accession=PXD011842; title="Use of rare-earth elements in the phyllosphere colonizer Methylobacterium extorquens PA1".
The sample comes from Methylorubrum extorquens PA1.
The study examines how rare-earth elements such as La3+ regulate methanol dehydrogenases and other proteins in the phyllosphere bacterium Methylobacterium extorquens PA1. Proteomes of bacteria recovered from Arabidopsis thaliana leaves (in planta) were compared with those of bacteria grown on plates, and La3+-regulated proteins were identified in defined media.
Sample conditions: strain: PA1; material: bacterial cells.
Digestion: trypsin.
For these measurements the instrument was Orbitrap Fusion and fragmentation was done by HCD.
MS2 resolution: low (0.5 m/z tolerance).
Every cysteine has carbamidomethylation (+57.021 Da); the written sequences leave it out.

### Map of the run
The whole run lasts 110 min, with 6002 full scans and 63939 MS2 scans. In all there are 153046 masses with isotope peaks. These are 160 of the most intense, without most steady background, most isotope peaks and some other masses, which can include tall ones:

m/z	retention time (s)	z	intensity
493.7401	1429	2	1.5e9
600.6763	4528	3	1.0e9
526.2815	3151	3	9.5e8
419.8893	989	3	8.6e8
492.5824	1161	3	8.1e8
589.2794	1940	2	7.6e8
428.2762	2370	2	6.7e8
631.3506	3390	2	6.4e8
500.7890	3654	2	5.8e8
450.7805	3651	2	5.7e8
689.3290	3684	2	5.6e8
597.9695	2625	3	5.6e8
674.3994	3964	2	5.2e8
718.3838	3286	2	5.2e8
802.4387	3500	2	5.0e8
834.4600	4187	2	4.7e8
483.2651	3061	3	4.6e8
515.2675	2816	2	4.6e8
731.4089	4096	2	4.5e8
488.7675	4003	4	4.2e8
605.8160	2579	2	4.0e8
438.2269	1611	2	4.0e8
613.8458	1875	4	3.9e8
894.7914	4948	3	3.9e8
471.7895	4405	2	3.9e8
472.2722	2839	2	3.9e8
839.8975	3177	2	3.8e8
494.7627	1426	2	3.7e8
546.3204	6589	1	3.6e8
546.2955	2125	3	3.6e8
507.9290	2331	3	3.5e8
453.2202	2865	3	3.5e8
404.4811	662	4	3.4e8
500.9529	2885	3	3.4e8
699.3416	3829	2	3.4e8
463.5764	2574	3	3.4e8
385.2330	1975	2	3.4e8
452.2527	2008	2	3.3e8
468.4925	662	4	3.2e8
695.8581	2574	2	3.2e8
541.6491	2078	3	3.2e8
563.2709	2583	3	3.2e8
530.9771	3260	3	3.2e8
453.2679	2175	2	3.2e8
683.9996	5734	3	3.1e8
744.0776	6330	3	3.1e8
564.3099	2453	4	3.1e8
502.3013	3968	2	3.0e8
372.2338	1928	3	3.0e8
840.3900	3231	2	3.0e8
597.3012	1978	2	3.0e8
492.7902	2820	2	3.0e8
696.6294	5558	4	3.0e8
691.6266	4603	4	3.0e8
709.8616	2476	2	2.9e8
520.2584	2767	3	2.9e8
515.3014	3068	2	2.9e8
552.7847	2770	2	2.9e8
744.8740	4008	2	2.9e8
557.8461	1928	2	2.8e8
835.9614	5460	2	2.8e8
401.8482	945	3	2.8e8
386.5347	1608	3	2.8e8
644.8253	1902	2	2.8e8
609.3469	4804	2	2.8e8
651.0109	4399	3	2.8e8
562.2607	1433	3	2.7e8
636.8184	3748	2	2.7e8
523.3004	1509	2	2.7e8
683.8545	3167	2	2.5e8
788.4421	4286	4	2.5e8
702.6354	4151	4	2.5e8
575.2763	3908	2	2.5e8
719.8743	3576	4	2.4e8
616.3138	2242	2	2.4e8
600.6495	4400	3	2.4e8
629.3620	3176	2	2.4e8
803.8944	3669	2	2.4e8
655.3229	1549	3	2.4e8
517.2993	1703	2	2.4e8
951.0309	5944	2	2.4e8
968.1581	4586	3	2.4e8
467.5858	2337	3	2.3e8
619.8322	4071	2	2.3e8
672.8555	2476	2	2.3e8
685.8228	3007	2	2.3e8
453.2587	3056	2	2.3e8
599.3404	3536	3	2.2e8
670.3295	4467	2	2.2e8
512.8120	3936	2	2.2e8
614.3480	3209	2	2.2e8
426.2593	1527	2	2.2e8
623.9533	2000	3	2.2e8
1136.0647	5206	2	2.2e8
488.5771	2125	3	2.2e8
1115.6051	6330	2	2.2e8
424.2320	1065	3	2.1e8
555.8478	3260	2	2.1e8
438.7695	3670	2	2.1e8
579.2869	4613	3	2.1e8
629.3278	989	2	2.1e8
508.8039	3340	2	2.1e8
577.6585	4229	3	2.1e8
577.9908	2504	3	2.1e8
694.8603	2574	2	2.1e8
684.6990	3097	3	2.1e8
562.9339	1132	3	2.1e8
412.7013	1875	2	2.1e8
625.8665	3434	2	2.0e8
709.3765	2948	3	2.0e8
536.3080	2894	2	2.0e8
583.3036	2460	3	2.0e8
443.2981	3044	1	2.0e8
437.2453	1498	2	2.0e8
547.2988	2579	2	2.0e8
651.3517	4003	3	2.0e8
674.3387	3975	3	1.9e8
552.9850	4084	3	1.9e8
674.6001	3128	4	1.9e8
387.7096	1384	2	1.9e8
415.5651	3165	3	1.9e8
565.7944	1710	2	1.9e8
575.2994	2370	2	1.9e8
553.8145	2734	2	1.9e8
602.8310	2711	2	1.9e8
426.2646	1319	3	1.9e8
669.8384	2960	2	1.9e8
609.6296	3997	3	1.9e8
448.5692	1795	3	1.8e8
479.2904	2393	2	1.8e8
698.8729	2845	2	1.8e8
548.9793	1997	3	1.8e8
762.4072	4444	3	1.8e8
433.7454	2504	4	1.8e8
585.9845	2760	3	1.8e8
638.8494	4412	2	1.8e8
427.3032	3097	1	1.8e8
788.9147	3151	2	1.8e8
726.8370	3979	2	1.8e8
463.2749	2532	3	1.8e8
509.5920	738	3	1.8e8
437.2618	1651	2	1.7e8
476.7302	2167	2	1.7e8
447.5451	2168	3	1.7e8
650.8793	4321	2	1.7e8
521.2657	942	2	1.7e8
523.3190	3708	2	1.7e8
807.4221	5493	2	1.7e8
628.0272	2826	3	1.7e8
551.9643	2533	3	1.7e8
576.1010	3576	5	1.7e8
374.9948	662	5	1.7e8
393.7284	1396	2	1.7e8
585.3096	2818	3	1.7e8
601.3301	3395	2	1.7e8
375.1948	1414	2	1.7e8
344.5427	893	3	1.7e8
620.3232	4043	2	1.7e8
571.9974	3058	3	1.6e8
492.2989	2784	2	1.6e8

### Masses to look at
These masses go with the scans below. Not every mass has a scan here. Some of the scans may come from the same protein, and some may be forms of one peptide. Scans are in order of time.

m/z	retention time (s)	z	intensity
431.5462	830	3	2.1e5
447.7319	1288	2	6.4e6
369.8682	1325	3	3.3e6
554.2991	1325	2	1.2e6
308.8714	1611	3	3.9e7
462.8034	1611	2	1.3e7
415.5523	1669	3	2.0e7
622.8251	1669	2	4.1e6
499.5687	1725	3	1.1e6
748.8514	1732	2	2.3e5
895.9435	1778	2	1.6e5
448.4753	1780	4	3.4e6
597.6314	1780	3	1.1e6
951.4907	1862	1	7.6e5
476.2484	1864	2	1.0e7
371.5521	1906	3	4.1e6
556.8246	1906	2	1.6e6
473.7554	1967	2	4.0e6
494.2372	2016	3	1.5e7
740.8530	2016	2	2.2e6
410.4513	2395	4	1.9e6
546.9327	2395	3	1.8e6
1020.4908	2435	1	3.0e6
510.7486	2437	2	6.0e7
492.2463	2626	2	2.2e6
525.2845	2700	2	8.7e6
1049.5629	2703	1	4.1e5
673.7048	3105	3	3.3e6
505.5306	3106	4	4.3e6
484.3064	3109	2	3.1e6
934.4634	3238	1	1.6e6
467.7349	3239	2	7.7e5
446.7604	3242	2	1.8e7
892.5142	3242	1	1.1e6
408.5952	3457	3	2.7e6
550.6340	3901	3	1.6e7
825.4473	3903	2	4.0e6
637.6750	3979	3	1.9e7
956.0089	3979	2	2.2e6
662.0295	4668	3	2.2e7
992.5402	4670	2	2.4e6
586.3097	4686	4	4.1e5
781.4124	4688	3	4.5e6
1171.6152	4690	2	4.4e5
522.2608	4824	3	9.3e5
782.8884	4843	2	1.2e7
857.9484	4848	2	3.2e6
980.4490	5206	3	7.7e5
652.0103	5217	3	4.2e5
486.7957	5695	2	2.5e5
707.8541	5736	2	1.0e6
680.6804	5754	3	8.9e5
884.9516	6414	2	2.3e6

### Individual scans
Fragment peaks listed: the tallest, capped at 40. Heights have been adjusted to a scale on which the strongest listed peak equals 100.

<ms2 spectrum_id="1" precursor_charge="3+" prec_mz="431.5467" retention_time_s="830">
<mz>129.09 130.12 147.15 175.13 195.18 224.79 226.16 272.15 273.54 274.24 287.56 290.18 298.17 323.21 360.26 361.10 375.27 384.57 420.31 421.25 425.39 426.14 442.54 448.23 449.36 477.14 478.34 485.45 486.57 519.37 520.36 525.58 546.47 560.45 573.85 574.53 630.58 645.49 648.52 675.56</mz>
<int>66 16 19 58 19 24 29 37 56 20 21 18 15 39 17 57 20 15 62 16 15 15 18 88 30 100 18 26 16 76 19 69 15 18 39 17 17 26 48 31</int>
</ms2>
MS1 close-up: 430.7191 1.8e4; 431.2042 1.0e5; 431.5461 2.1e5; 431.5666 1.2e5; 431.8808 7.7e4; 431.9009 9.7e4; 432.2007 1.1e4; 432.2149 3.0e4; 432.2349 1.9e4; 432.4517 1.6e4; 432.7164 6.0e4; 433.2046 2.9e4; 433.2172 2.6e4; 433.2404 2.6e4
Proposed sequence: GKGYAPAEASADR (prob. 0.99)
Protein: 1-deoxy-D-xylulose-5-phosphate synthase (dxs, A0AAX3WFW9, Methylorubrum extorquens)
Ions assigned: 175.13 is y1; 224.79 is y4 2+; 226.16 is b3-NH3; 287.56 is b6 2+; 290.18 is y2; 323.21 is b7 2+; 360.26 is y7 2+; 361.10 is y3; 448.23 is y4; 449.36 is y4 M+1; 477.14 is b5; 478.34 is b5 M+1; 519.37 is y5; 520.36 is y5 M+1; 525.58 is y10 2+; 645.49 is b7; 648.52 is y6

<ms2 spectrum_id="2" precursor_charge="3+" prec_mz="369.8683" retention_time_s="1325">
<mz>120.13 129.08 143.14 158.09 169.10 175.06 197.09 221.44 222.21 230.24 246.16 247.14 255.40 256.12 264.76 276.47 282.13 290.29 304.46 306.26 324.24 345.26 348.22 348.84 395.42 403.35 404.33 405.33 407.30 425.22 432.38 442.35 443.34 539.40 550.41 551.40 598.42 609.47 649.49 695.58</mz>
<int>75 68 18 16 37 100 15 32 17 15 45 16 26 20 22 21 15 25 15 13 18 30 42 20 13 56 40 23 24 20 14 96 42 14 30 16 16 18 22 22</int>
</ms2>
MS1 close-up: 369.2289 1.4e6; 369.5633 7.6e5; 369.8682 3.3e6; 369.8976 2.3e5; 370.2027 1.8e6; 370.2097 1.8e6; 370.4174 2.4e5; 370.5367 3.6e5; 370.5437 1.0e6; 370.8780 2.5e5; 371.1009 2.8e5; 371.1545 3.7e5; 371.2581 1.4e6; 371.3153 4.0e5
Proposed sequence: QGGGLSGFTKR (prob. 0.85)
Protein: 1-deoxy-D-xylulose-5-phosphate synthase (dxs, A0AAX3WFW9, Methylorubrum extorquens)
Ions assigned: 120.13 is imm. F; 158.09 is a2 or y1-NH3; 169.10 is b2-NH3; 175.06 is y1; 276.47 is y4 2+; 282.13 is b4-H2O; 348.22 is y6 2+; 403.35 is b9 2+; 695.58 is y6

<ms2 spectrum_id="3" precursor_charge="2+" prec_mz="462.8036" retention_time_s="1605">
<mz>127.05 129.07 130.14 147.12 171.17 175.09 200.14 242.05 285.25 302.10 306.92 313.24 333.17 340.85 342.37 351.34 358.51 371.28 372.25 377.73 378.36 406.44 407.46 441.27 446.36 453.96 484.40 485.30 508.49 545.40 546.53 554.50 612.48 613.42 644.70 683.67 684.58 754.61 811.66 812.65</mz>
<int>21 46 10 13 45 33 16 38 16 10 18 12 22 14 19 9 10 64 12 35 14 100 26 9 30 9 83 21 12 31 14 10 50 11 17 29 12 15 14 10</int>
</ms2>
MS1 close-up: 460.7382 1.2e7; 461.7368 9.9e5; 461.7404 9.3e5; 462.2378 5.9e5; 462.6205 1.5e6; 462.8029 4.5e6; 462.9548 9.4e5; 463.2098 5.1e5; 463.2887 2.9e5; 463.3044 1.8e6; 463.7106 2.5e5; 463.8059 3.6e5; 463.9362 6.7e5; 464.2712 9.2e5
Proposed sequence: LGAAKLPVR (prob. 0.99)
Protein: Large ribosomal subunit protein uL16 (rplP, A9W4Q8, Methylorubrum extorquens)
Ions assigned: 171.17 is b2; 175.09 is y1; 242.05 is b3; 306.92 is y5 2+; 313.24 is b4; 342.37 is y6 2+; 371.28 is y3; 372.25 is y3 M+1; 377.73 is y7 2+; 406.44 is y8 2+; 441.27 is b5; 453.96 is p-H2O 2+; 484.40 is y4; 485.30 is y4 M+1; 554.50 is b6; 612.48 is y5; 613.42 is y5 M+1; 683.67 is y6; 684.58 is y6 M+1; 754.61 is y7; 811.66 is y8

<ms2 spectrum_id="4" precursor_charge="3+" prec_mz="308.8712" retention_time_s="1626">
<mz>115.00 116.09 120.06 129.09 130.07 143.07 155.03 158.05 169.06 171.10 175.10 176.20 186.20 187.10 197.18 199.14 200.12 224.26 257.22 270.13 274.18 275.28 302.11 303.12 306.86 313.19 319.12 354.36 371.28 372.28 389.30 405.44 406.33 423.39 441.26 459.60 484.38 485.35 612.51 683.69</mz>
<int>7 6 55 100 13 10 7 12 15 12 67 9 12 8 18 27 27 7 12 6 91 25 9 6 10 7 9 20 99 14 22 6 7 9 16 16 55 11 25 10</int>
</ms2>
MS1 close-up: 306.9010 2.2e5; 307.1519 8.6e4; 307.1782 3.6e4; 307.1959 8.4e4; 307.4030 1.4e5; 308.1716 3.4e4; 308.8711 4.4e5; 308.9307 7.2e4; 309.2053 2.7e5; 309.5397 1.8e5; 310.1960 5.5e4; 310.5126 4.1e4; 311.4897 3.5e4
Same neutral mass as scan 3, at another charge and at about the same time. The peaks in common include that scan's b4, b5, y1, y3, y4, y5, y5 2+ and y8 2+.
Proposed sequence: LGAAKLPVR (prob. 0.99)
Protein: Large ribosomal subunit protein uL16 (rplP, A9W4Q8, Methylorubrum extorquens)
Ions assigned: 143.07 is a2; 158.05 is y1-NH3; 171.10 is b2; 175.10 is y1; 186.20 is y3 2+; 224.26 is b3-H2O; 274.18 is y2; 306.86 is y5 2+; 313.19 is b4; 371.28 is y3; 372.28 is y3 M+1; 406.33 is y8 2+; 441.26 is b5; 484.38 is y4; 485.35 is y4 M+1; 612.51 is y5

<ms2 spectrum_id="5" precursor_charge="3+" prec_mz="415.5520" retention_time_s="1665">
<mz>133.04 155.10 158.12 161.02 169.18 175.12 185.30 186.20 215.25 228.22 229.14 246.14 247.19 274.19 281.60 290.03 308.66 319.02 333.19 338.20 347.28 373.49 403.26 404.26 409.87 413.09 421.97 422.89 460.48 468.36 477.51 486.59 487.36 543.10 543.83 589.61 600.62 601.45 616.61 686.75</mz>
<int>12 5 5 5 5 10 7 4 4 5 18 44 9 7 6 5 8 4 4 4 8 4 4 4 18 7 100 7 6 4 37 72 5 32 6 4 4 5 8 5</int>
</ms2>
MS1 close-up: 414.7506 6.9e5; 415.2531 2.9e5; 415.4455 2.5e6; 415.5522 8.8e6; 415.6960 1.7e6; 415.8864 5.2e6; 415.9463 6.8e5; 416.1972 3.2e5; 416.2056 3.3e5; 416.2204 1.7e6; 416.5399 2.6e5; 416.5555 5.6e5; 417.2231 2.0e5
Proposed sequence: CLEPERITAR (prob. 0.99)
Protein: Large ribosomal subunit protein uL16 (rplP, A9W4Q8, Methylorubrum extorquens)
Ions assigned: 133.04 is a1; 158.12 is y1-NH3; 175.12 is y1; 228.22 is y2-H2O; 229.14 is y2-NH3; 246.14 is y2 or a2; 274.19 is b2; 308.66 is y5 2+; 347.28 is y3; 373.49 is y6 2+; 403.26 is b3; 409.87 is p-H2O 3+; 421.97 is y7 2+; 460.48 is y4; 477.51 is y8-H2O 2+; 486.59 is y8 2+; 543.10 is y9 2+; 616.61 is y5

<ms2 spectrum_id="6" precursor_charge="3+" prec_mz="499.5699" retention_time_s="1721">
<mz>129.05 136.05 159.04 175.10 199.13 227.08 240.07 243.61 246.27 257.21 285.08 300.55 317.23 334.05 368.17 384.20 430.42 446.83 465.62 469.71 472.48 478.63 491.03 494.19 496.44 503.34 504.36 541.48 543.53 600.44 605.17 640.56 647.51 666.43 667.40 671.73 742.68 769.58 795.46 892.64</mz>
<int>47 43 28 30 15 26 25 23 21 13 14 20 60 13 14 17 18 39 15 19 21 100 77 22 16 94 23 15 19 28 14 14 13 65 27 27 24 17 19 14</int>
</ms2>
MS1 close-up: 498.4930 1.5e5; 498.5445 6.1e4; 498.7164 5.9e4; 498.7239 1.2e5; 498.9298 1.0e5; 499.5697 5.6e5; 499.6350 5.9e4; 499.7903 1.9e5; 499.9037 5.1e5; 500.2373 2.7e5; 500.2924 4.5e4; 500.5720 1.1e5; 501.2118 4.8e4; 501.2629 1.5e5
Proposed sequence: M(+15.99)GSGKGAPEYWAAR (prob. 0.99)
Protein: Large ribosomal subunit protein uL16 (rplP, A9W4Q8, Methylorubrum extorquens)
Ions assigned: 136.05 is imm. Y; 175.10 is y1; 246.27 is y2; 317.23 is y3; 446.83 is y7 2+; 503.34 is y4; 504.36 is y4 M+1; 666.43 is y5; 667.40 is y5 M+1; 795.46 is y6; 892.64 is y7

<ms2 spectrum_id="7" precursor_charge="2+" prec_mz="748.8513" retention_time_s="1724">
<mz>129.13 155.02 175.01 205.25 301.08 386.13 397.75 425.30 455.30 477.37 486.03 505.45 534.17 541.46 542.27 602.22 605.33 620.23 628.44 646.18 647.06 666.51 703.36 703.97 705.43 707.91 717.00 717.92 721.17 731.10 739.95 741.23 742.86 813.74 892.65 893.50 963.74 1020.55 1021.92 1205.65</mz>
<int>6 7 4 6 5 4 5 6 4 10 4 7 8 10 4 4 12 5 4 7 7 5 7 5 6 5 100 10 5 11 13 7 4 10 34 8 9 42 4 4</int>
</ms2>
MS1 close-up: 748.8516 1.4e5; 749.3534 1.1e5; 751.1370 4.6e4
Proposed sequence: M(+15.99)GSGKGAPEYWAAR (prob. 0.99)
Protein: Large ribosomal subunit protein uL16 (rplP, A9W4Q8, Methylorubrum extorquens)
Ions assigned: 205.25 is b2; 477.37 is b5; 534.17 is b6; 605.33 is b7; 647.06 is y12 2+; 666.51 is y5; 739.95 is p-H2O 2+; 813.74 is b9-H2O; 892.65 is y7; 893.50 is y7 M+1; 963.74 is y8; 1020.55 is y9; 1205.65 is y11

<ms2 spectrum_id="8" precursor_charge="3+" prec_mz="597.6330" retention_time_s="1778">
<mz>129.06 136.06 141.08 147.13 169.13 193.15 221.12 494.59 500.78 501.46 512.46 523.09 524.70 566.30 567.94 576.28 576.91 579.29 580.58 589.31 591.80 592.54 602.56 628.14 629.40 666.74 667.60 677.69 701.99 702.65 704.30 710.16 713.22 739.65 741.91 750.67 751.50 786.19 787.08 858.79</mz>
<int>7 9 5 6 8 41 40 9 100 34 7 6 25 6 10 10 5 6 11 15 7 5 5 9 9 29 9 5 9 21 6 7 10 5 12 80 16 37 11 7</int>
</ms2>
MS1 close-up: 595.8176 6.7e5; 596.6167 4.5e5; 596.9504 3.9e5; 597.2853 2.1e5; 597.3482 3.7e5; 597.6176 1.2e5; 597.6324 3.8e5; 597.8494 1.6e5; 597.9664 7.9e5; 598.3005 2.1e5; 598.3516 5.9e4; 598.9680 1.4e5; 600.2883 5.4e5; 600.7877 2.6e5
Proposed sequence: GYAPAEASADRYHGVVK (prob. 0.99)
Protein: 1-deoxy-D-xylulose-5-phosphate synthase (dxs, A0AAX3WFW9, Methylorubrum extorquens)
Ions assigned: 129.06 is y1-H2O; 136.06 is imm. Y; 147.13 is y1; 193.15 is a2; 221.12 is b2; 500.78 is y14 3+; 523.09 is y9 2+; 524.70 is y15 3+; 566.30 is y10 2+; 589.31 is b6; 591.80 is p-H2O 3+; 666.74 is y12 2+; 701.99 is y13 2+; 750.67 is y14 2+; 786.19 is y15 2+

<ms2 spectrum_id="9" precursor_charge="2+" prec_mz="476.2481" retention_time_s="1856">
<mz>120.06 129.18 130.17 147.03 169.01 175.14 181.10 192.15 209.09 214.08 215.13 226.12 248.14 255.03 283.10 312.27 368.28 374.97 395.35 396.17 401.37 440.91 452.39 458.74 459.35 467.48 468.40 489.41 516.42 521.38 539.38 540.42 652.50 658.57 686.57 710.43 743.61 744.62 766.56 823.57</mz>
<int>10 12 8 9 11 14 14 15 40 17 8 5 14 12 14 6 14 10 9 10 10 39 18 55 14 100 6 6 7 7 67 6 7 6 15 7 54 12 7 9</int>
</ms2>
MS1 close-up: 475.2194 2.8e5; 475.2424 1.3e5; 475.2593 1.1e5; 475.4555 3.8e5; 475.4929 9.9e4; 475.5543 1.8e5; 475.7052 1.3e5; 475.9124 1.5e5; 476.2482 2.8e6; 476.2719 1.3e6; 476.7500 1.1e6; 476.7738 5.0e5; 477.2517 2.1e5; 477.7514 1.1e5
Proposed sequence: QGGGLSGFTK (prob. 0.99)
Protein: 1-deoxy-D-xylulose-5-phosphate synthase (dxs, A0AAX3WFW9, Methylorubrum extorquens)
Ions assigned: 120.06 is imm. F; 129.18 is y1-H2O; 147.03 is y1; 169.01 is b2-NH3; 226.12 is b3-NH3; 248.14 is y2; 283.10 is b4-NH3; 374.97 is y8-H2O 2+; 395.35 is y3; 396.17 is b5-NH3; 452.39 is y4; 467.48 is p-H2O 2+; 521.38 is y5-H2O; 539.38 is y5; 652.50 is y6; 766.56 is y8; 823.57 is y9

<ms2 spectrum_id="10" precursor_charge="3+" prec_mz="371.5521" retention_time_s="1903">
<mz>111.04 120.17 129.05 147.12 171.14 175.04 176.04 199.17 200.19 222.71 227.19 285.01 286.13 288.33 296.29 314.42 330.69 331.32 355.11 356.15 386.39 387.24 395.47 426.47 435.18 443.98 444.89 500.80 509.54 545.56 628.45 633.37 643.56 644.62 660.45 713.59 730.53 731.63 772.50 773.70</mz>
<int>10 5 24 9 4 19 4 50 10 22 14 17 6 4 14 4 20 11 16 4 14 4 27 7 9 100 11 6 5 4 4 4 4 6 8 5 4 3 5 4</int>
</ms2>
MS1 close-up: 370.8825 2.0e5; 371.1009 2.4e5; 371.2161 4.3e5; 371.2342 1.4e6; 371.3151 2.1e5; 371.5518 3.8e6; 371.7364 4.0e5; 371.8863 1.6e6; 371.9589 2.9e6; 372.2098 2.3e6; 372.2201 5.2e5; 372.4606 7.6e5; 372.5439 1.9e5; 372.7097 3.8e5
Proposed sequence: LLPESELRR (prob. 0.99)
Protein: 1-deoxy-D-xylulose-5-phosphate synthase (dxs, A0AAX3WFW9, Methylorubrum extorquens)
Ions assigned: 175.04 is y1; 199.17 is a2; 222.71 is y3 2+; 227.19 is b2 or b4 2+; 296.29 is a3 or y7 3+; 330.69 is y5 2+; 331.32 is y2; 386.39 is y6-H2O 2+; 395.47 is y6 2+; 443.98 is y7 2+; 660.45 is y5

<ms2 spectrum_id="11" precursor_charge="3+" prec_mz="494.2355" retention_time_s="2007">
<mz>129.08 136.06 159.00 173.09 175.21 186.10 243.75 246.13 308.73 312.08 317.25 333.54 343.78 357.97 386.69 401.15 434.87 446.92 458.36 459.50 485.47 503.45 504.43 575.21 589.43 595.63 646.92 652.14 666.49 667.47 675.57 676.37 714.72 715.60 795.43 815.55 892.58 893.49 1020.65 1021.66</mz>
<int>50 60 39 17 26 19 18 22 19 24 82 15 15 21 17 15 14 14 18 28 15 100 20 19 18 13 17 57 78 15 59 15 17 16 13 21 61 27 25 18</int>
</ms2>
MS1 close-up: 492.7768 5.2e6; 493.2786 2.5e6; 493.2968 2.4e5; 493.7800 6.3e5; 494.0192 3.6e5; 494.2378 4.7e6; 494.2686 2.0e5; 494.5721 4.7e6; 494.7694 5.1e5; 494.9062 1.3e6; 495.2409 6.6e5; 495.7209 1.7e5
Against scan 6, the neutral mass is about 16.00 Da lighter. Shared peaks include scan 6's y1, y3, y4, y5, y6, y7 and y7 2+.
Proposed sequence: MGSGKGAPEYWAAR (prob. 0.90)
Protein: Large ribosomal subunit protein uL16 (rplP, A9W4Q8, Methylorubrum extorquens)
Ions assigned: 136.06 is imm. Y; 175.21 is y1; 317.25 is y3; 343.78 is b8 2+; 446.92 is y7 2+; 485.47 is y4-H2O; 503.45 is y4; 504.43 is y4 M+1; 575.21 is y10 2+; 589.43 is b7; 646.92 is y12 2+; 666.49 is y5; 667.47 is y5 M+1; 675.57 is y13 2+; 795.43 is y6; 815.55 is b9; 892.58 is y7; 893.49 is y7 M+1; 1020.65 is y9; 1021.66 is y9 M+1

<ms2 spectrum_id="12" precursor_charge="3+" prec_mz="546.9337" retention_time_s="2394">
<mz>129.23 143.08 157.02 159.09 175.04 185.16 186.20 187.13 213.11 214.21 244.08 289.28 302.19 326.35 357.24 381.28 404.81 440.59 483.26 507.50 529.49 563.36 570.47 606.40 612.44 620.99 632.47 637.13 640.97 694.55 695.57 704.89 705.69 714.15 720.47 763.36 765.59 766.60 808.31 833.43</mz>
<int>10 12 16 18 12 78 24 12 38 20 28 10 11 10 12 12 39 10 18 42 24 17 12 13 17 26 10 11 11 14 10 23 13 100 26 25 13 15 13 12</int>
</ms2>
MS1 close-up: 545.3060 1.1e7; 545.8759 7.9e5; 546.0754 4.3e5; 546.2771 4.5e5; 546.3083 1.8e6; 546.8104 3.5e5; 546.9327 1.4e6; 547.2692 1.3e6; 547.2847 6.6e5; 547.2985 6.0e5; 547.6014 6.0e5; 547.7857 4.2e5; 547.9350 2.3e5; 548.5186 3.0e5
Proposed sequence: IVWDVGHQCYPHK (prob. 0.99)
Protein: 1-deoxy-D-xylulose-5-phosphate synthase (dxs, A0AAX3WFW9, Methylorubrum extorquens)
Ions assigned: 159.09 is imm. W; 185.16 is a2; 213.11 is b2; 381.28 is y3; 563.36 is y9 2+; 620.99 is y10 2+ or b10-H2O 2+; 714.15 is y11 2+; 763.36 is y12 2+

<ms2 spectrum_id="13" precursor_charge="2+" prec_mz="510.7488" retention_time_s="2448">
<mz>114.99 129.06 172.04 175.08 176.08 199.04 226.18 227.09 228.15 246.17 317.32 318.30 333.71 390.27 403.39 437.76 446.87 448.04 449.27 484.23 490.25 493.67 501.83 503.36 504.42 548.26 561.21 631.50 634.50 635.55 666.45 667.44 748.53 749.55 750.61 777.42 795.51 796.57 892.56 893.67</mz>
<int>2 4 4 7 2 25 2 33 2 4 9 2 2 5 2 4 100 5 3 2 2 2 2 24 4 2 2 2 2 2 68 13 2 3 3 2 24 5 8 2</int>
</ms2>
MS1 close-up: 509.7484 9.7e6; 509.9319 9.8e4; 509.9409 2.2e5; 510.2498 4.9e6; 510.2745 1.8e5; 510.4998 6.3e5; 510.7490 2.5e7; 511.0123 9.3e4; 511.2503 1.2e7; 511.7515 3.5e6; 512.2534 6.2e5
Relative to scan 11, the neutral mass is about 460.20 Da lighter. The peaks in common include that scan's y1, y3, y4, y5, y6, y7 and y7 2+. Moved by the same mass: that scan's b7 to 129.06 (b2 here).
Proposed sequence: GAPEYWAAR (prob. 0.99)
Protein: Large ribosomal subunit protein uL16 (rplP, A9W4Q8, Methylorubrum extorquens)
Ions assigned: 129.06 is b2; 175.08 is y1; 226.18 is b3; 246.17 is y2; 317.32 is y3; 333.71 is y5 2+; 446.87 is y7 2+; 490.25 is a5; 501.83 is p-H2O 2+; 503.36 is y4; 504.42 is y4 M+1; 666.45 is y5; 667.44 is y5 M+1; 795.51 is y6; 796.57 is y6 M+1; 892.56 is y7; 893.67 is y7 M+1

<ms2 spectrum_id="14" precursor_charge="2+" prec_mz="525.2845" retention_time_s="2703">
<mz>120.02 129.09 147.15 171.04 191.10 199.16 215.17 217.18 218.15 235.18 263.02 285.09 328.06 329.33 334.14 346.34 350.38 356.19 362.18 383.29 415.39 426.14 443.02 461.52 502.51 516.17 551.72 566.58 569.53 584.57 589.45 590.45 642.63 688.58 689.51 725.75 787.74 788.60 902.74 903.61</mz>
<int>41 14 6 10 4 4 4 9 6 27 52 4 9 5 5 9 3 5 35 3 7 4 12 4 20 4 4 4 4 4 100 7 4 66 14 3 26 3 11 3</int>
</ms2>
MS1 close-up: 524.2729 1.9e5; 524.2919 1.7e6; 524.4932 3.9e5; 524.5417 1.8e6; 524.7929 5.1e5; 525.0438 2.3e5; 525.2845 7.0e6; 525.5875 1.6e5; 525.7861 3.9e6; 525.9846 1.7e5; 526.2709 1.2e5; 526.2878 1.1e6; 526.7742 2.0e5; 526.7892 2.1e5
Proposed sequence: FDVVSGVQAK (prob. 0.99)
Protein: 1-deoxy-D-xylulose-5-phosphate synthase (dxs, A0AAX3WFW9, Methylorubrum extorquens)
Ions assigned: 129.09 is y1-H2O; 147.15 is y1; 235.18 is a2; 263.02 is b2; 329.33 is y3-NH3; 346.34 is y3; 362.18 is b3; 443.02 is y9-H2O 2+; 461.52 is b4; 502.51 is y5; 589.45 is y6; 590.45 is y6 M+1; 688.58 is y7; 689.51 is y7 M+1; 787.74 is y8; 788.60 is y8 M+1; 902.74 is y9

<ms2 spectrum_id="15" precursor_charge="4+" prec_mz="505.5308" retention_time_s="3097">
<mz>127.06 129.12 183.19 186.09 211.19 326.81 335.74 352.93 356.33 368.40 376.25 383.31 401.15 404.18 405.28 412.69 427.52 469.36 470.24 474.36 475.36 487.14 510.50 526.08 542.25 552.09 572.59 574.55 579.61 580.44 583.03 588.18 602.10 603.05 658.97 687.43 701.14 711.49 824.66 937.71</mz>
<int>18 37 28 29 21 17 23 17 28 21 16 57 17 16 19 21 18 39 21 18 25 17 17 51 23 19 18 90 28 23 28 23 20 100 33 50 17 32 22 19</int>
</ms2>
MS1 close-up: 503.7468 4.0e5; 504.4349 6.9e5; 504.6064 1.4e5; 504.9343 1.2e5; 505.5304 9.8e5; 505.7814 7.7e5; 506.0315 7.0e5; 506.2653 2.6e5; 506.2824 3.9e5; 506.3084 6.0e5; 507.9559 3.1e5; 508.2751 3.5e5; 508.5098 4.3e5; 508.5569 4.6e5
Proposed sequence: NVRDSDQGPILLHVVTQK (prob. 0.99)
Protein: 1-deoxy-D-xylulose-5-phosphate synthase (dxs, A0AAX3WFW9, Methylorubrum extorquens)
Ions assigned: 129.12 is y1-H2O; 356.33 is y6 2+; 376.25 is y3; 383.31 is y10 3+; 469.36 is y8 2+; 475.36 is y4; 526.08 is y9 2+; 542.25 is b10 2+; 574.55 is y5 or y10 2+; 603.05 is y11 2+; 687.43 is b6; 711.49 is y6; 824.66 is y7; 937.71 is y8

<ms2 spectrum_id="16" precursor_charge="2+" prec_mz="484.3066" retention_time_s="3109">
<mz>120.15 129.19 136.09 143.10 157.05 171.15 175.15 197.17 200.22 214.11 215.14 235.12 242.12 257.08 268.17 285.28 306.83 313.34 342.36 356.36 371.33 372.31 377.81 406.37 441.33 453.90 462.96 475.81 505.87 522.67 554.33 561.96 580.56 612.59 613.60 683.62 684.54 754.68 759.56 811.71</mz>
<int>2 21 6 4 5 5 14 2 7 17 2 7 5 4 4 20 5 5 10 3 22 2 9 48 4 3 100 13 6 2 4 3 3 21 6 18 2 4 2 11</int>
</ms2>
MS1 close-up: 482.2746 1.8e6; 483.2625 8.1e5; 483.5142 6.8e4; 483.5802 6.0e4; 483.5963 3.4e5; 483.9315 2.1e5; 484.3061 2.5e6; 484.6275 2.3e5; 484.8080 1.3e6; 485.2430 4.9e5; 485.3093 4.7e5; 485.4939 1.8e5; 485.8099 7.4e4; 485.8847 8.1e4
Compared with scan 3, the neutral mass is about 43.01 Da heavier. Recurring here: scan 3's y5, y5 2+, y6, y6 2+, y7, y7 2+, y8 and y8 2+. Shifted by that mass: scan 3's b2 to 214.11, b3 to 285.28, b4 to 356.36.
Proposed sequence: (+43.01)-LGAAKLPVR (prob. 0.85)
Protein: Large ribosomal subunit protein uL16 (rplP, A9W4Q8, Methylorubrum extorquens)
Ions assigned: 129.19 is a1; 175.15 is y1; 214.11 is b2; 285.28 is b3; 306.83 is y5 2+; 342.36 is y6 2+; 356.36 is b4; 371.33 is y3; 372.31 is y3 M+1; 377.81 is y7 2+; 406.37 is y8 2+; 580.56 is b6-NH3; 612.59 is y5; 613.60 is y5 M+1; 683.62 is y6; 684.54 is y6 M+1; 754.68 is y7; 811.71 is y8

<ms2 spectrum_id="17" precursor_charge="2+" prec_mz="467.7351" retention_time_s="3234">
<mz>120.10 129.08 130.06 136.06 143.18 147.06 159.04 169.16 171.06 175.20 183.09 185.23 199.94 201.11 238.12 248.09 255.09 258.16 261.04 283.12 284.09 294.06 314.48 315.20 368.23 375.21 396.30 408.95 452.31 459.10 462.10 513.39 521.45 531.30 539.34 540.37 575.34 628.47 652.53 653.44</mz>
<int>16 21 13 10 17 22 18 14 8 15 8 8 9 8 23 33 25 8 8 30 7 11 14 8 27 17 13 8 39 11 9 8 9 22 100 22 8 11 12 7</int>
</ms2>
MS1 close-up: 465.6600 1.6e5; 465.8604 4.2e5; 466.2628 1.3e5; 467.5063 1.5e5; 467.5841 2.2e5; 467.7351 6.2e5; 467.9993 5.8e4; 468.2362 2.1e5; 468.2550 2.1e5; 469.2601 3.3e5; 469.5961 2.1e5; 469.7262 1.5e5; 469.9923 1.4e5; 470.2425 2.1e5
Compared with scan 9, this peptide measures about 17.03 Da lighter. The peaks in common include scan 9's y1, y2, y4, y5 and y6.
Proposed sequence: (-17.03)-QGGGLSGFTK (prob. 0.99)
Protein: 1-deoxy-D-xylulose-5-phosphate synthase (dxs, A0AAX3WFW9, Methylorubrum extorquens)
Ions assigned: 120.10 is imm. F; 129.08 is y1-H2O; 147.06 is y1; 169.16 is b2; 248.09 is y2; 255.09 is a4; 283.12 is b4; 396.30 is b5; 452.31 is y4; 459.10 is p-H2O 2+; 539.34 is y5; 652.53 is y6

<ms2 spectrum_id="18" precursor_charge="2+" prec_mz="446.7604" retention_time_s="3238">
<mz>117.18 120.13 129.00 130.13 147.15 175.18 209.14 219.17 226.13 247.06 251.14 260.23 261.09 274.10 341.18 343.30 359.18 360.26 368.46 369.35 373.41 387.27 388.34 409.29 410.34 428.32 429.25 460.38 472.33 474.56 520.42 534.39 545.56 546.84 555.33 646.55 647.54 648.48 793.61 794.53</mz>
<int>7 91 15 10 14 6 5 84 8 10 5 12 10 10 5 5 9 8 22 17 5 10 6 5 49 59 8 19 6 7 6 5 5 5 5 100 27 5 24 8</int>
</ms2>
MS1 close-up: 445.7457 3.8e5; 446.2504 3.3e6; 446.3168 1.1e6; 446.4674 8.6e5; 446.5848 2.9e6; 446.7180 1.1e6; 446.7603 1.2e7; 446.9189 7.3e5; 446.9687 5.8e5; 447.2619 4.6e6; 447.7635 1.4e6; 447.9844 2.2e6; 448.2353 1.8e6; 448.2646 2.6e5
Proposed sequence: VFGESLIK (prob. 0.99)
Protein: 1-deoxy-D-xylulose-5-phosphate synthase (dxs, A0AAX3WFW9, Methylorubrum extorquens)
Ions assigned: 120.13 is imm. F; 129.00 is y1-H2O; 147.15 is y1; 219.17 is a2; 247.06 is b2; 260.23 is y2; 373.41 is y3; 460.38 is y4; 520.42 is b5; 646.55 is y6; 647.54 is y6 M+1; 793.61 is y7; 794.53 is y7 M+1

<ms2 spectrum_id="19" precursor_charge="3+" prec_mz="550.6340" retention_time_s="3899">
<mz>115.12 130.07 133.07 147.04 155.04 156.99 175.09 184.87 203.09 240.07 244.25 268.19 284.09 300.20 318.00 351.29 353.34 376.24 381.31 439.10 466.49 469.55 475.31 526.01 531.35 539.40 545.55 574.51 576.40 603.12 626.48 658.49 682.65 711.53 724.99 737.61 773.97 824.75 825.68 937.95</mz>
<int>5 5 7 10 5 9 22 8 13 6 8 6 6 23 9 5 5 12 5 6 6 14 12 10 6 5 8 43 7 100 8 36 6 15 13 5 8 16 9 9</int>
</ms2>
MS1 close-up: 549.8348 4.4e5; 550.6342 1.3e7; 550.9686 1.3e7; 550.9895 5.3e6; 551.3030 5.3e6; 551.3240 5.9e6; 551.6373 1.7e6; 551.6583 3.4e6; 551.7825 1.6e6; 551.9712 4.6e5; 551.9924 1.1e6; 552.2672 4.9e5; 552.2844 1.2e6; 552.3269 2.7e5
Against scan 15, the neutral mass is about 369.21 Da lighter. Shared peaks include that scan's y3, y4, y6, y7, y8 2+, y9 2+ and y11 2+. Shifted by that mass: scan 15's b6 to 318.00 (b3 here).
Proposed sequence: DSDQGPILLHVVTQK (prob. 0.99)
Protein: 1-deoxy-D-xylulose-5-phosphate synthase (dxs, A0AAX3WFW9, Methylorubrum extorquens)
Ions assigned: 130.07 is y1-NH3; 147.04 is y1; 175.09 is a2; 203.09 is b2; 300.20 is b3-H2O; 318.00 is b3; 376.24 is y3; 469.55 is y8 2+; 475.31 is y4; 526.01 is y9 2+; 574.51 is y5 or y10 2+; 603.12 is y11 2+; 711.53 is y6; 824.75 is y7; 825.68 is y7 M+1

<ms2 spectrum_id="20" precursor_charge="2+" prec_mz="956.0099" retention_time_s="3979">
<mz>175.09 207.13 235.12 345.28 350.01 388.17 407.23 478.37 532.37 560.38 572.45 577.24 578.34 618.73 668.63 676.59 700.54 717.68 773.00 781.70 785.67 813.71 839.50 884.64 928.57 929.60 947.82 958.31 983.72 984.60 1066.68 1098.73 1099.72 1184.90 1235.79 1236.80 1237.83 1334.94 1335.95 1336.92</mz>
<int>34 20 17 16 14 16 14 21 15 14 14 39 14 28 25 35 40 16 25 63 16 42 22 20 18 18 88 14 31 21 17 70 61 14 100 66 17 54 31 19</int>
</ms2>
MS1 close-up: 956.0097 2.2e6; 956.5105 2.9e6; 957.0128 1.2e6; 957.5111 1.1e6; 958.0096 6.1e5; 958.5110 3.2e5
Proposed sequence: AYDQVVHDVALQNLAVR (prob. 0.99)
Protein: a variant or close relative of 1-deoxy-D-xylulose-5-phosphate synthase (dxs, A0AAX3WFW9, Methylorubrum extorquens)
Ions assigned: 175.09 is y1; 207.13 is a2; 235.12 is b2; 345.28 is y3; 350.01 is b3; 478.37 is b4; 560.38 is b5-NH3; 572.45 is y5; 577.24 is b5; 578.34 is b5 M+1; 618.73 is y11 2+; 676.59 is b6; 700.54 is y6; 717.68 is y13 2+; 781.70 is y14 2+; 785.67 is a7; 813.71 is y7; 884.64 is y8; 928.57 is b8; 983.72 is y9; 984.60 is y9 M+1; 1098.73 is y10; 1099.72 is y10 M+1; 1235.79 is y11; 1236.80 is y11 M+1; 1334.94 is y12; 1335.95 is y12 M+1

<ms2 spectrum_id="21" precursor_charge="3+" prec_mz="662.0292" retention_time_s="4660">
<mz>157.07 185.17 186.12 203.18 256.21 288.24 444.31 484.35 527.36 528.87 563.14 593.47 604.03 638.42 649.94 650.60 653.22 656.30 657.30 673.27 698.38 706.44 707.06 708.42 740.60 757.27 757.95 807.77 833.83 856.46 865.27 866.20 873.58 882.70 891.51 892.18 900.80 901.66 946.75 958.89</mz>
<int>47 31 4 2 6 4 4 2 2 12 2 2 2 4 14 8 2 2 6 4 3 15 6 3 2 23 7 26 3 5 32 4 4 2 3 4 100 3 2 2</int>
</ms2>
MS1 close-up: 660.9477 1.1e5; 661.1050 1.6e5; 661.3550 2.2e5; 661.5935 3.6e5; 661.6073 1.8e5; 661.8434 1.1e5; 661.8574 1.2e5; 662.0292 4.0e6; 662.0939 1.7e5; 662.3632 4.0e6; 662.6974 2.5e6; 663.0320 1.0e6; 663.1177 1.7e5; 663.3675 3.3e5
Proposed sequence: ALADTTILEGLETPDRLR (prob. 0.99)
Protein: 1-deoxy-D-xylulose-5-phosphate synthase (dxs, A0AAX3WFW9, Methylorubrum extorquens)
Ions assigned: 157.07 is a2 or y1-H2O; 185.17 is b2; 256.21 is b3; 288.24 is y2; 484.35 is b10-H2O 2+; 528.87 is y9 2+; 593.47 is y10 2+; 649.94 is y11 2+; 706.44 is y12 2+; 757.27 is y13 2+ or y6; 807.77 is y14 2+; 865.27 is y15 2+; 891.51 is y16-H2O 2+; 900.80 is y16 2+

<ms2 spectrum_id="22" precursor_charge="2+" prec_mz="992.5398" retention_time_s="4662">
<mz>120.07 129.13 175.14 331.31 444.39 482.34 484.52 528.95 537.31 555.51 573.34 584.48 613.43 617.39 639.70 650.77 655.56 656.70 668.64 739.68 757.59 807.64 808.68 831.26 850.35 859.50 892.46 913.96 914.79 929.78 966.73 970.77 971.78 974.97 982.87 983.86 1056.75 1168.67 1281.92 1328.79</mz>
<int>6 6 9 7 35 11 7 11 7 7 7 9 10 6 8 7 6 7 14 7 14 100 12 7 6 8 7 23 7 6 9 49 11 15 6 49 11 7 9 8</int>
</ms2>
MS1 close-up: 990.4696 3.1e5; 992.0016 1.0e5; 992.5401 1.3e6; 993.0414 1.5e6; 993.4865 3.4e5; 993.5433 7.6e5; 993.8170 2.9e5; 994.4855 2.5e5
Proposed sequence: ALADTTILEGLETPDRLR (prob. 0.90)
Protein: 1-deoxy-D-xylulose-5-phosphate synthase (dxs, A0AAX3WFW9, Methylorubrum extorquens)
Ions assigned: 175.14 is y1; 444.39 is y3; 528.95 is y9 2+; 555.51 is b6-H2O; 573.34 is b6; 584.48 is y10-H2O 2+; 656.70 is y5; 668.64 is b7-H2O; 739.68 is y6-H2O; 757.59 is y6; 807.64 is y14 2+; 983.86 is p-H2O 2+; 1056.75 is y9; 1168.67 is y10-NH3; 1281.92 is y11-NH3; 1328.79 is b13

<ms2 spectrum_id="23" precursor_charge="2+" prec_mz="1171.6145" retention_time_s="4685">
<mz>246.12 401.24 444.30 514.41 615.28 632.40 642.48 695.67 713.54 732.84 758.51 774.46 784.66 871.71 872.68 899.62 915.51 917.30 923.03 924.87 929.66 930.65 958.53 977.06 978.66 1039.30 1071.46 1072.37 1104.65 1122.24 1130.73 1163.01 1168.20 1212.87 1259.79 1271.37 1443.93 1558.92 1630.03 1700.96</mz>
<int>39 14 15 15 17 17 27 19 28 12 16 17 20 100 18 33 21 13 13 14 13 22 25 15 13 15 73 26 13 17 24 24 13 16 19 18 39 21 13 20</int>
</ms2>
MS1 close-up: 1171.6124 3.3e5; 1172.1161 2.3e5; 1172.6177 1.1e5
Proposed sequence: LSEALKAADALEAEGVAATVADAR (prob. 0.99)
Protein: 1-deoxy-D-xylulose-5-phosphate synthase (dxs, A0AAX3WFW9, Methylorubrum extorquens)
Ions assigned: 246.12 is y2; 401.24 is b4; 514.41 is b5; 632.40 is y6; 642.48 is b6; 695.67 is b7-H2O; 713.54 is b7; 774.46 is y8; 784.66 is b8; 871.71 is a9; 899.62 is b9; 930.65 is y10; 1071.46 is y22 2+; 1130.73 is y12; 1163.01 is p-H2O 2+; 1212.87 is b12; 1259.79 is y13; 1443.93 is y15; 1558.92 is y16; 1630.03 is y17; 1700.96 is y18

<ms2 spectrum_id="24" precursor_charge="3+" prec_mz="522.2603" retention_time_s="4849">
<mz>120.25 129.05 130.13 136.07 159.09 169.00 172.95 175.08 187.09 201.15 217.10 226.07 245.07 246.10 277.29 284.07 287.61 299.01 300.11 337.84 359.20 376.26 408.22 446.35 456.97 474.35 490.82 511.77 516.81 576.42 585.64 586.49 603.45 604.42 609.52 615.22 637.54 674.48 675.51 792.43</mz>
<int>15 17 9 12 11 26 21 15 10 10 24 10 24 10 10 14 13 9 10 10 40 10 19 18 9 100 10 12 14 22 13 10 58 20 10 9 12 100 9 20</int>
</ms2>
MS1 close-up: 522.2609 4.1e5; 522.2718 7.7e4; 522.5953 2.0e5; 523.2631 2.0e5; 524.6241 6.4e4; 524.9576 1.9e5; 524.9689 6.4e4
Proposed sequence: IMFEVDGVAEDIAR (prob. 0.99)
Protein: Large ribosomal subunit protein uL16 (rplP, A9W4Q8, Methylorubrum extorquens)
Ions assigned: 120.25 is imm. F; 175.08 is y1; 245.07 is b2; 337.84 is y6 2+; 359.20 is y3; 446.35 is b8 2+; 474.35 is y4; 603.45 is y5; 604.42 is y5 M+1; 674.48 is y6; 675.51 is y6 M+1; 792.43 is b7

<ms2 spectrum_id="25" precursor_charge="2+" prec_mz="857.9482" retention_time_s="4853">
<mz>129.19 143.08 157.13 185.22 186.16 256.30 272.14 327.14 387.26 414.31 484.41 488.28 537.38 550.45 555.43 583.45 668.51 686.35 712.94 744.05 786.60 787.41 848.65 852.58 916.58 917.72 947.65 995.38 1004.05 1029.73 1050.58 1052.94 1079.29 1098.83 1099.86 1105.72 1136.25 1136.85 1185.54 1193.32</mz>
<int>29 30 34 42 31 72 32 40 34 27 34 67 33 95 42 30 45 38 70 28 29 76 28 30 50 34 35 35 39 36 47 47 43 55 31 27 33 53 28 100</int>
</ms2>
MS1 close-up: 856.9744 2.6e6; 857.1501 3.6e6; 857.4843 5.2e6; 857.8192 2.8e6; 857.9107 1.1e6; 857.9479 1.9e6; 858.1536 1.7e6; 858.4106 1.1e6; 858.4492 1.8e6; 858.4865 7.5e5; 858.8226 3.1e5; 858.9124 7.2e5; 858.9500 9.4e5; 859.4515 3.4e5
Against scan 22, this peptide measures about 269.18 Da lighter. Shifted by that mass: scan 22's y5 to 387.26 (y3 here), y6 to 488.28 (y4 here), y9 to 787.41 (y7 here).
Proposed sequence: ALADTTILEGLETPDR (prob. 0.99)
Protein: 1-deoxy-D-xylulose-5-phosphate synthase (dxs, A0AAX3WFW9, Methylorubrum extorquens)
Ions assigned: 157.13 is a2 or y1-H2O; 185.22 is b2; 256.30 is b3; 387.26 is y3; 488.28 is y4; 555.43 is b6-H2O; 668.51 is b7-H2O; 686.35 is b7; 787.41 is y7; 848.65 is p-H2O 2+; 916.58 is y8; 917.72 is y8 M+1; 1029.73 is y9; 1098.83 is b11; 1099.86 is b11 M+1

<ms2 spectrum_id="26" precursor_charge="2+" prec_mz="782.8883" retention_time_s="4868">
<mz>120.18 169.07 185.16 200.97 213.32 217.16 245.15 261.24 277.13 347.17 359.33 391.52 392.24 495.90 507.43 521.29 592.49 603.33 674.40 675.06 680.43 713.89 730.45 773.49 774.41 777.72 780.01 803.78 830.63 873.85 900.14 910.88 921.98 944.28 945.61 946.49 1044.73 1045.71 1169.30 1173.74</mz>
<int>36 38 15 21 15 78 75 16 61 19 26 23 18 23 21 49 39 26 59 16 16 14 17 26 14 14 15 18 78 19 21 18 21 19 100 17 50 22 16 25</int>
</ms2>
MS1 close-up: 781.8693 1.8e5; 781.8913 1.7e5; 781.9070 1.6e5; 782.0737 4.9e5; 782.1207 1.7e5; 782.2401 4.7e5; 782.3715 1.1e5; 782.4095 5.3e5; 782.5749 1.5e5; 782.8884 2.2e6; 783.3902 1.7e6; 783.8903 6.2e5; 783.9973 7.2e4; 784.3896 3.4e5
Same neutral mass as scan 24, at another charge and at about the same time. The peaks in common include that scan's b2, y3, y5 and y6.
Proposed sequence: IMFEVDGVAEDIAR (prob. 0.99)
Protein: Large ribosomal subunit protein uL16 (rplP, A9W4Q8, Methylorubrum extorquens)
Ions assigned: 120.18 is imm. F; 217.16 is a2; 245.15 is b2; 359.33 is y3; 392.24 is b3; 521.29 is b4; 592.49 is a5; 603.33 is y5; 674.40 is y6; 773.49 is y7; 774.41 is y7 M+1; 830.63 is y8; 945.61 is y9; 946.49 is y9 M+1; 1044.73 is y10; 1045.71 is y10 M+1; 1173.74 is y11

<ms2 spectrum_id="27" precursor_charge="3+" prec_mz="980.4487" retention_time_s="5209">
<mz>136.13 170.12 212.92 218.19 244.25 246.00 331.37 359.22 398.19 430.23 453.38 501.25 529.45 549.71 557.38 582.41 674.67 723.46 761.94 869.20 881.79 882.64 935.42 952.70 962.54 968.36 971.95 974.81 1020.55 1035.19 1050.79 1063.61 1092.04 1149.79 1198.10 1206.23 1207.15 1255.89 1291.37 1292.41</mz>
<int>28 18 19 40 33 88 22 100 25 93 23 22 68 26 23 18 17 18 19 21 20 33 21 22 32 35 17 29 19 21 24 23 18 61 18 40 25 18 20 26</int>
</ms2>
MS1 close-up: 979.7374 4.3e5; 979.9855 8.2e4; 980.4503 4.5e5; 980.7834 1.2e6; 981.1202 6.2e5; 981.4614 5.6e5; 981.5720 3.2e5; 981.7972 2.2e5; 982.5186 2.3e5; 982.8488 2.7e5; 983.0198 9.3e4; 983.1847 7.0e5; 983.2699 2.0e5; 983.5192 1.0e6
Proposed sequence: NMIAVIGDGSMSAGMAYEAMNNAGALHSR (prob. 0.90)
Protein: 1-deoxy-D-xylulose-5-phosphate synthase (dxs, A0AAX3WFW9, Methylorubrum extorquens)
Ions assigned: 136.13 is imm. Y; 218.19 is a2; 246.00 is b2; 359.22 is b3; 430.23 is b4; 501.25 is a5; 529.45 is b5; 882.64 is y17 2+; 935.42 is b19 2+; 974.81 is p-H2O 3+; 1035.19 is y20 2+; 1063.61 is y21 2+; 1149.79 is y23 2+; 1206.23 is y24 2+; 1255.89 is y25 2+; 1291.37 is y26 2+

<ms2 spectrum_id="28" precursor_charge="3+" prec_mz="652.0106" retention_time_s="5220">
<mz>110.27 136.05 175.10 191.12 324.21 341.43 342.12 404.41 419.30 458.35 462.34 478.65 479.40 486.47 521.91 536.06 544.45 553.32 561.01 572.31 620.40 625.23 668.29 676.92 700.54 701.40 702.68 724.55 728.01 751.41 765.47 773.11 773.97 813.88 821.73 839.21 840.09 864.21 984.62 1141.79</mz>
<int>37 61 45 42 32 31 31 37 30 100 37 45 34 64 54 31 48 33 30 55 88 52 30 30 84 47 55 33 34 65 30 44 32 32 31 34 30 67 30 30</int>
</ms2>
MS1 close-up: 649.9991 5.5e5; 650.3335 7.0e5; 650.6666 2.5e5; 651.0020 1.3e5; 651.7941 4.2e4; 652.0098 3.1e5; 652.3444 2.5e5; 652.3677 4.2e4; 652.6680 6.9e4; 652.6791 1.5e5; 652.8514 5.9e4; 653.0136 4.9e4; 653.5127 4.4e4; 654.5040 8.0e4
Relative to scan 20, the neutral mass is about 43.00 Da heavier. The peaks in common include scan 20's y1, y5 and y6. Shifted by that mass: scan 20's b5 to 620.40.
Proposed sequence: (+43.01)-AYDQVVHDVALQNLAVR (prob. 0.80)
Protein: a variant or close relative of 1-deoxy-D-xylulose-5-phosphate synthase (dxs, A0AAX3WFW9, Methylorubrum extorquens), if the peptide is right
Ions assigned: 110.27 is imm. H; 136.05 is imm. Y; 175.10 is y1; 458.35 is y4; 486.47 is b8 2+; 536.06 is b9 2+; 572.31 is y5; 620.40 is b5; 668.29 is y12 2+; 700.54 is y6; 701.40 is y6 M+1; 839.21 is y15 2+; 1141.79 is b10

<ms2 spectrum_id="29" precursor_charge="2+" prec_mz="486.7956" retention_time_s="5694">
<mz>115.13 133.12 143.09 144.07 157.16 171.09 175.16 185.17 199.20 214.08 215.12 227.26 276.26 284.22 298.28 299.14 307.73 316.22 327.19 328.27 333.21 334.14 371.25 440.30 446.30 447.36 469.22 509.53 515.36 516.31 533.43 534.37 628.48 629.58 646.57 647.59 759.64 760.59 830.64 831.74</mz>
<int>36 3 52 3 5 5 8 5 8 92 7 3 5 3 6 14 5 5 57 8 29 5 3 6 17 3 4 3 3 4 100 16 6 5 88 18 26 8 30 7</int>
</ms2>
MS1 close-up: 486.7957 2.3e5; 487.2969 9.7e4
Proposed sequence: (+43.01)-VALLSLGTR (prob. 0.90)
Protein: 1-deoxy-D-xylulose-5-phosphate synthase (dxs, A0AAX3WFW9, Methylorubrum extorquens)
Ions assigned: 115.13 is a1; 143.09 is b1; 157.16 is y1-H2O; 175.16 is y1; 214.08 is b2; 276.26 is y2; 299.14 is a3; 316.22 is y3-NH3; 327.19 is b3; 333.21 is y3; 440.30 is b4; 446.30 is y4; 447.36 is y4 M+1; 515.36 is y5-H2O; 516.31 is y5-NH3; 533.43 is y5; 534.37 is y5 M+1; 628.48 is y6-H2O; 646.57 is y6; 647.59 is y6 M+1; 759.64 is y7; 760.59 is y7 M+1; 830.64 is y8; 831.74 is y8 M+1

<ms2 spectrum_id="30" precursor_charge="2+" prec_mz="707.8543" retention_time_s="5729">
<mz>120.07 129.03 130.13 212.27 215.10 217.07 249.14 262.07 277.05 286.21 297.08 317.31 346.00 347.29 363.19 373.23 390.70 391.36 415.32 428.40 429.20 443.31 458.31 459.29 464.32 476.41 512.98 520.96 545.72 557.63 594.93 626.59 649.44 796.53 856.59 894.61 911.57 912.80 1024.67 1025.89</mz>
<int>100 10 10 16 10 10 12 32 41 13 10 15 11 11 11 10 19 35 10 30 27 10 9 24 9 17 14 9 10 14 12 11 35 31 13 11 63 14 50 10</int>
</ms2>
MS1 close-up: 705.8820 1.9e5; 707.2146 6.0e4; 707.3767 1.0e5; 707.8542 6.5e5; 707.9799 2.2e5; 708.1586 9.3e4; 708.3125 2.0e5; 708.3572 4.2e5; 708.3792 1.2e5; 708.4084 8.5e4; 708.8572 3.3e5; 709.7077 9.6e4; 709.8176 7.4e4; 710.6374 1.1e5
Proposed sequence: GGFELN(+0.98)FGQFGLK (prob. 0.99)
Protein: Large ribosomal subunit protein uL16 (rplP, A9W4Q8, Methylorubrum extorquens)
Ions assigned: 120.07 is imm. F; 130.13 is y1-NH3; 262.07 is b3; 317.31 is y3; 363.19 is a4; 373.23 is b4-H2O; 391.36 is b4; 464.32 is y4; 476.41 is a5; 512.98 is y9 2+; 649.44 is y6; 796.53 is y7; 911.57 is y8; 1024.67 is y9

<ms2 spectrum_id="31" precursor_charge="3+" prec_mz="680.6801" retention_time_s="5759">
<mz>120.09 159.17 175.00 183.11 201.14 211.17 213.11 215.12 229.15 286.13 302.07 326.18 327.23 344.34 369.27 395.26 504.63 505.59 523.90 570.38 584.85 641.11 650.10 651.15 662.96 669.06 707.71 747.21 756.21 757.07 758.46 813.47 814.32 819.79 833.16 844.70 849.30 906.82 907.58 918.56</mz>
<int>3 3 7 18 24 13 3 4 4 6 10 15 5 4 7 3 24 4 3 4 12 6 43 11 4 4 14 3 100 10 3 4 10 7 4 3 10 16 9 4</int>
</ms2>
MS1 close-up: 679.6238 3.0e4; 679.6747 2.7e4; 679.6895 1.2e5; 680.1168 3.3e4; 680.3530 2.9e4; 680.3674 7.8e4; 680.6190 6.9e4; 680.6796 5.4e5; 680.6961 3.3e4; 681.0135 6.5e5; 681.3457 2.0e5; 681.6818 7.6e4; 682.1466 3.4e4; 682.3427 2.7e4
Proposed sequence: EVDADPDMPLLWVIRDR (prob. 0.99)
Protein: Isoquinoline 1-oxidoreductase (iorA, A0A1S1P4B3, Methylorubrum extorquens)
Ions assigned: 159.17 is imm. W; 175.00 is y1; 201.14 is a2; 211.17 is b2-H2O; 229.15 is b2; 326.18 is b3-H2O; 344.34 is b3; 504.63 is y12 3+; 584.85 is y9 2+; 650.10 is y10 2+; 707.71 is y11 2+; 756.21 is y12 2+; 813.47 is y13 2+; 849.30 is y14 2+; 906.82 is y15 2+

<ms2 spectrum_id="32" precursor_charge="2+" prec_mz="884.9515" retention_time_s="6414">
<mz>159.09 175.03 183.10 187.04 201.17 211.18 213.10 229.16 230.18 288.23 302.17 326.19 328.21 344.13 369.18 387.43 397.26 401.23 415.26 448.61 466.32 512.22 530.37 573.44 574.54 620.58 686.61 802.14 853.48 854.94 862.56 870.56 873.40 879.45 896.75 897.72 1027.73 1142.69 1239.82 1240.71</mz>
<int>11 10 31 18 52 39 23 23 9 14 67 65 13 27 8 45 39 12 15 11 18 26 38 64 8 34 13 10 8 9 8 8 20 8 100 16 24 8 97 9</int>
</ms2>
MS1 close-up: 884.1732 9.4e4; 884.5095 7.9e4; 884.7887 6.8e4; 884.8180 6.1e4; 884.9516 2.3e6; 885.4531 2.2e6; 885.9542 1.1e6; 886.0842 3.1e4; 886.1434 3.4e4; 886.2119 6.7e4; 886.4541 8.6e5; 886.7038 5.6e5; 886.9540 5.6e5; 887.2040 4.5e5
Relative to scan 31, the neutral mass is about 271.13 Da lighter. Shared peaks include that scan's b2, b3 and y1. Shifted by that mass, divided by the ion's charge: scan 31's y12 2+ to 620.58 (y10 2+ here).
Proposed sequence: EVDADPDMPLLWVIR (prob. 0.99)
Protein: Isoquinoline 1-oxidoreductase (iorA, A0A1S1P4B3, Methylorubrum extorquens)
Ions assigned: 159.09 is imm. W; 175.03 is y1; 201.17 is a2; 211.18 is b2-H2O; 229.16 is b2; 288.23 is y2; 326.19 is b3-H2O; 344.13 is b3; 387.43 is y3; 397.26 is b4-H2O; 415.26 is b4; 512.22 is b5-H2O; 530.37 is b5; 573.44 is y4; 574.54 is y4 M+1; 620.58 is y10 2+; 686.61 is y5; 873.40 is b8; 879.45 is y7-NH3; 896.75 is y7; 897.72 is y7 M+1; 1027.73 is y8; 1142.69 is y9; 1239.82 is y10; 1240.71 is y10 M+1

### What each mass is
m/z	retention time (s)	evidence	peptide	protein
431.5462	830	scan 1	GKGYAPAEASADR	dxs
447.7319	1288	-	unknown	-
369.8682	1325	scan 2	QGGGLSGFTKR	dxs
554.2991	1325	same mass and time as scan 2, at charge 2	QGGGLSGFTKR	dxs
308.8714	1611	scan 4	LGAAKLPVR	rplP
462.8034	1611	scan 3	LGAAKLPVR	rplP
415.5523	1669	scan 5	CLEPERITAR	rplP
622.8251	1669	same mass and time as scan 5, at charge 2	CLEPERITAR	rplP
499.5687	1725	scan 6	M(+15.99)GSGKGAPEYWAAR	rplP
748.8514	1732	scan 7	M(+15.99)GSGKGAPEYWAAR	rplP
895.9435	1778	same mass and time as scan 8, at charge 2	GYAPAEASADRYHGVVK	dxs
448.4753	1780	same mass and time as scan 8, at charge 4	GYAPAEASADRYHGVVK	dxs
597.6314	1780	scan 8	GYAPAEASADRYHGVVK	dxs
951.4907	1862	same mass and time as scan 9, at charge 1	QGGGLSGFTK	dxs
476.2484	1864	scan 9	QGGGLSGFTK	dxs
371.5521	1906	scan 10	LLPESELRR	dxs
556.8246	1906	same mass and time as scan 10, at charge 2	LLPESELRR	dxs
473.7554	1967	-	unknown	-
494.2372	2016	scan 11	MGSGKGAPEYWAAR	rplP
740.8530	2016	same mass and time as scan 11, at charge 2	MGSGKGAPEYWAAR	rplP
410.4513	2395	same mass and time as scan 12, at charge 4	IVWDVGHQCYPHK	dxs
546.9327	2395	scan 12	IVWDVGHQCYPHK	dxs
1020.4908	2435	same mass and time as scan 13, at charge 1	GAPEYWAAR	rplP
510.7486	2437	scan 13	GAPEYWAAR	rplP
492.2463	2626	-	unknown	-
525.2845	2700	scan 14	FDVVSGVQAK	dxs
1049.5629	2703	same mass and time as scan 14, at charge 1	FDVVSGVQAK	dxs
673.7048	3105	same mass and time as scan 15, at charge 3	NVRDSDQGPILLHVVTQK	dxs
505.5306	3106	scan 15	NVRDSDQGPILLHVVTQK	dxs
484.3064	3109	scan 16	(+43.01)-LGAAKLPVR	rplP
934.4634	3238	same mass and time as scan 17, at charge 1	(-17.03)-QGGGLSGFTK	dxs
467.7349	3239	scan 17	(-17.03)-QGGGLSGFTK	dxs
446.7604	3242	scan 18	VFGESLIK	dxs
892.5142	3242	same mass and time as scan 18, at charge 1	VFGESLIK	dxs
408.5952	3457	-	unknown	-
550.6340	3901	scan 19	DSDQGPILLHVVTQK	dxs
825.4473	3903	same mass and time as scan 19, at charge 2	DSDQGPILLHVVTQK	dxs
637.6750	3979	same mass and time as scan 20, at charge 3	AYDQVVHDVALQNLAVR	a variant or close relative of dxs
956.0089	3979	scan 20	AYDQVVHDVALQNLAVR	a variant or close relative of dxs
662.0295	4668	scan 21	ALADTTILEGLETPDRLR	dxs
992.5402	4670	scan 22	ALADTTILEGLETPDRLR	dxs
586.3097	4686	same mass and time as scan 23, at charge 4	LSEALKAADALEAEGVAATVADAR	dxs
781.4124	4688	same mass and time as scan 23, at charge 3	LSEALKAADALEAEGVAATVADAR	dxs
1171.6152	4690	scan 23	LSEALKAADALEAEGVAATVADAR	dxs
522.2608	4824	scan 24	IMFEVDGVAEDIAR	rplP
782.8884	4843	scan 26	IMFEVDGVAEDIAR	rplP
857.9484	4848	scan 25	ALADTTILEGLETPDR	dxs
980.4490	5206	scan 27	NMIAVIGDGSMSAGMAYEAMNNAGALHSR	dxs
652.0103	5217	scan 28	(+43.01)-AYDQVVHDVALQNLAVR (uncertain)	a variant or close relative of dxs, if the peptide is right
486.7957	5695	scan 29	(+43.01)-VALLSLGTR	dxs
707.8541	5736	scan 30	GGFELN(+0.98)FGQFGLK	rplP
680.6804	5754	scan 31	EVDADPDMPLLWVIRDR	iorA
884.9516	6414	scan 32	EVDADPDMPLLWVIR	iorA

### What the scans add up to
- Scans 1, 2, 8, 9, 10, 12, 14, 15, 17, 18, 19, 20, 21, 22, 23, 25, 27 and 29: 16 peptides of 1-deoxy-D-xylulose-5-phosphate synthase (dxs, A0AAX3WFW9, Methylorubrum extorquens) or of its close relatives. Scan 28 may belong here too.
- Scans 3, 4, 5, 6, 7, 11, 13, 16, 24, 26 and 30: 6 peptides of Large ribosomal subunit protein uL16 (rplP, A9W4Q8, Methylorubrum extorquens). These scans cover residues 23-45, 83-96, 102-115 and 120-128 of its 137 residues.
- Scans 31 and 32: 2 peptides of Isoquinoline 1-oxidoreductase (iorA, A0A1S1P4B3, Methylorubrum extorquens). These scans cover residues 12-28 of its 151 residues.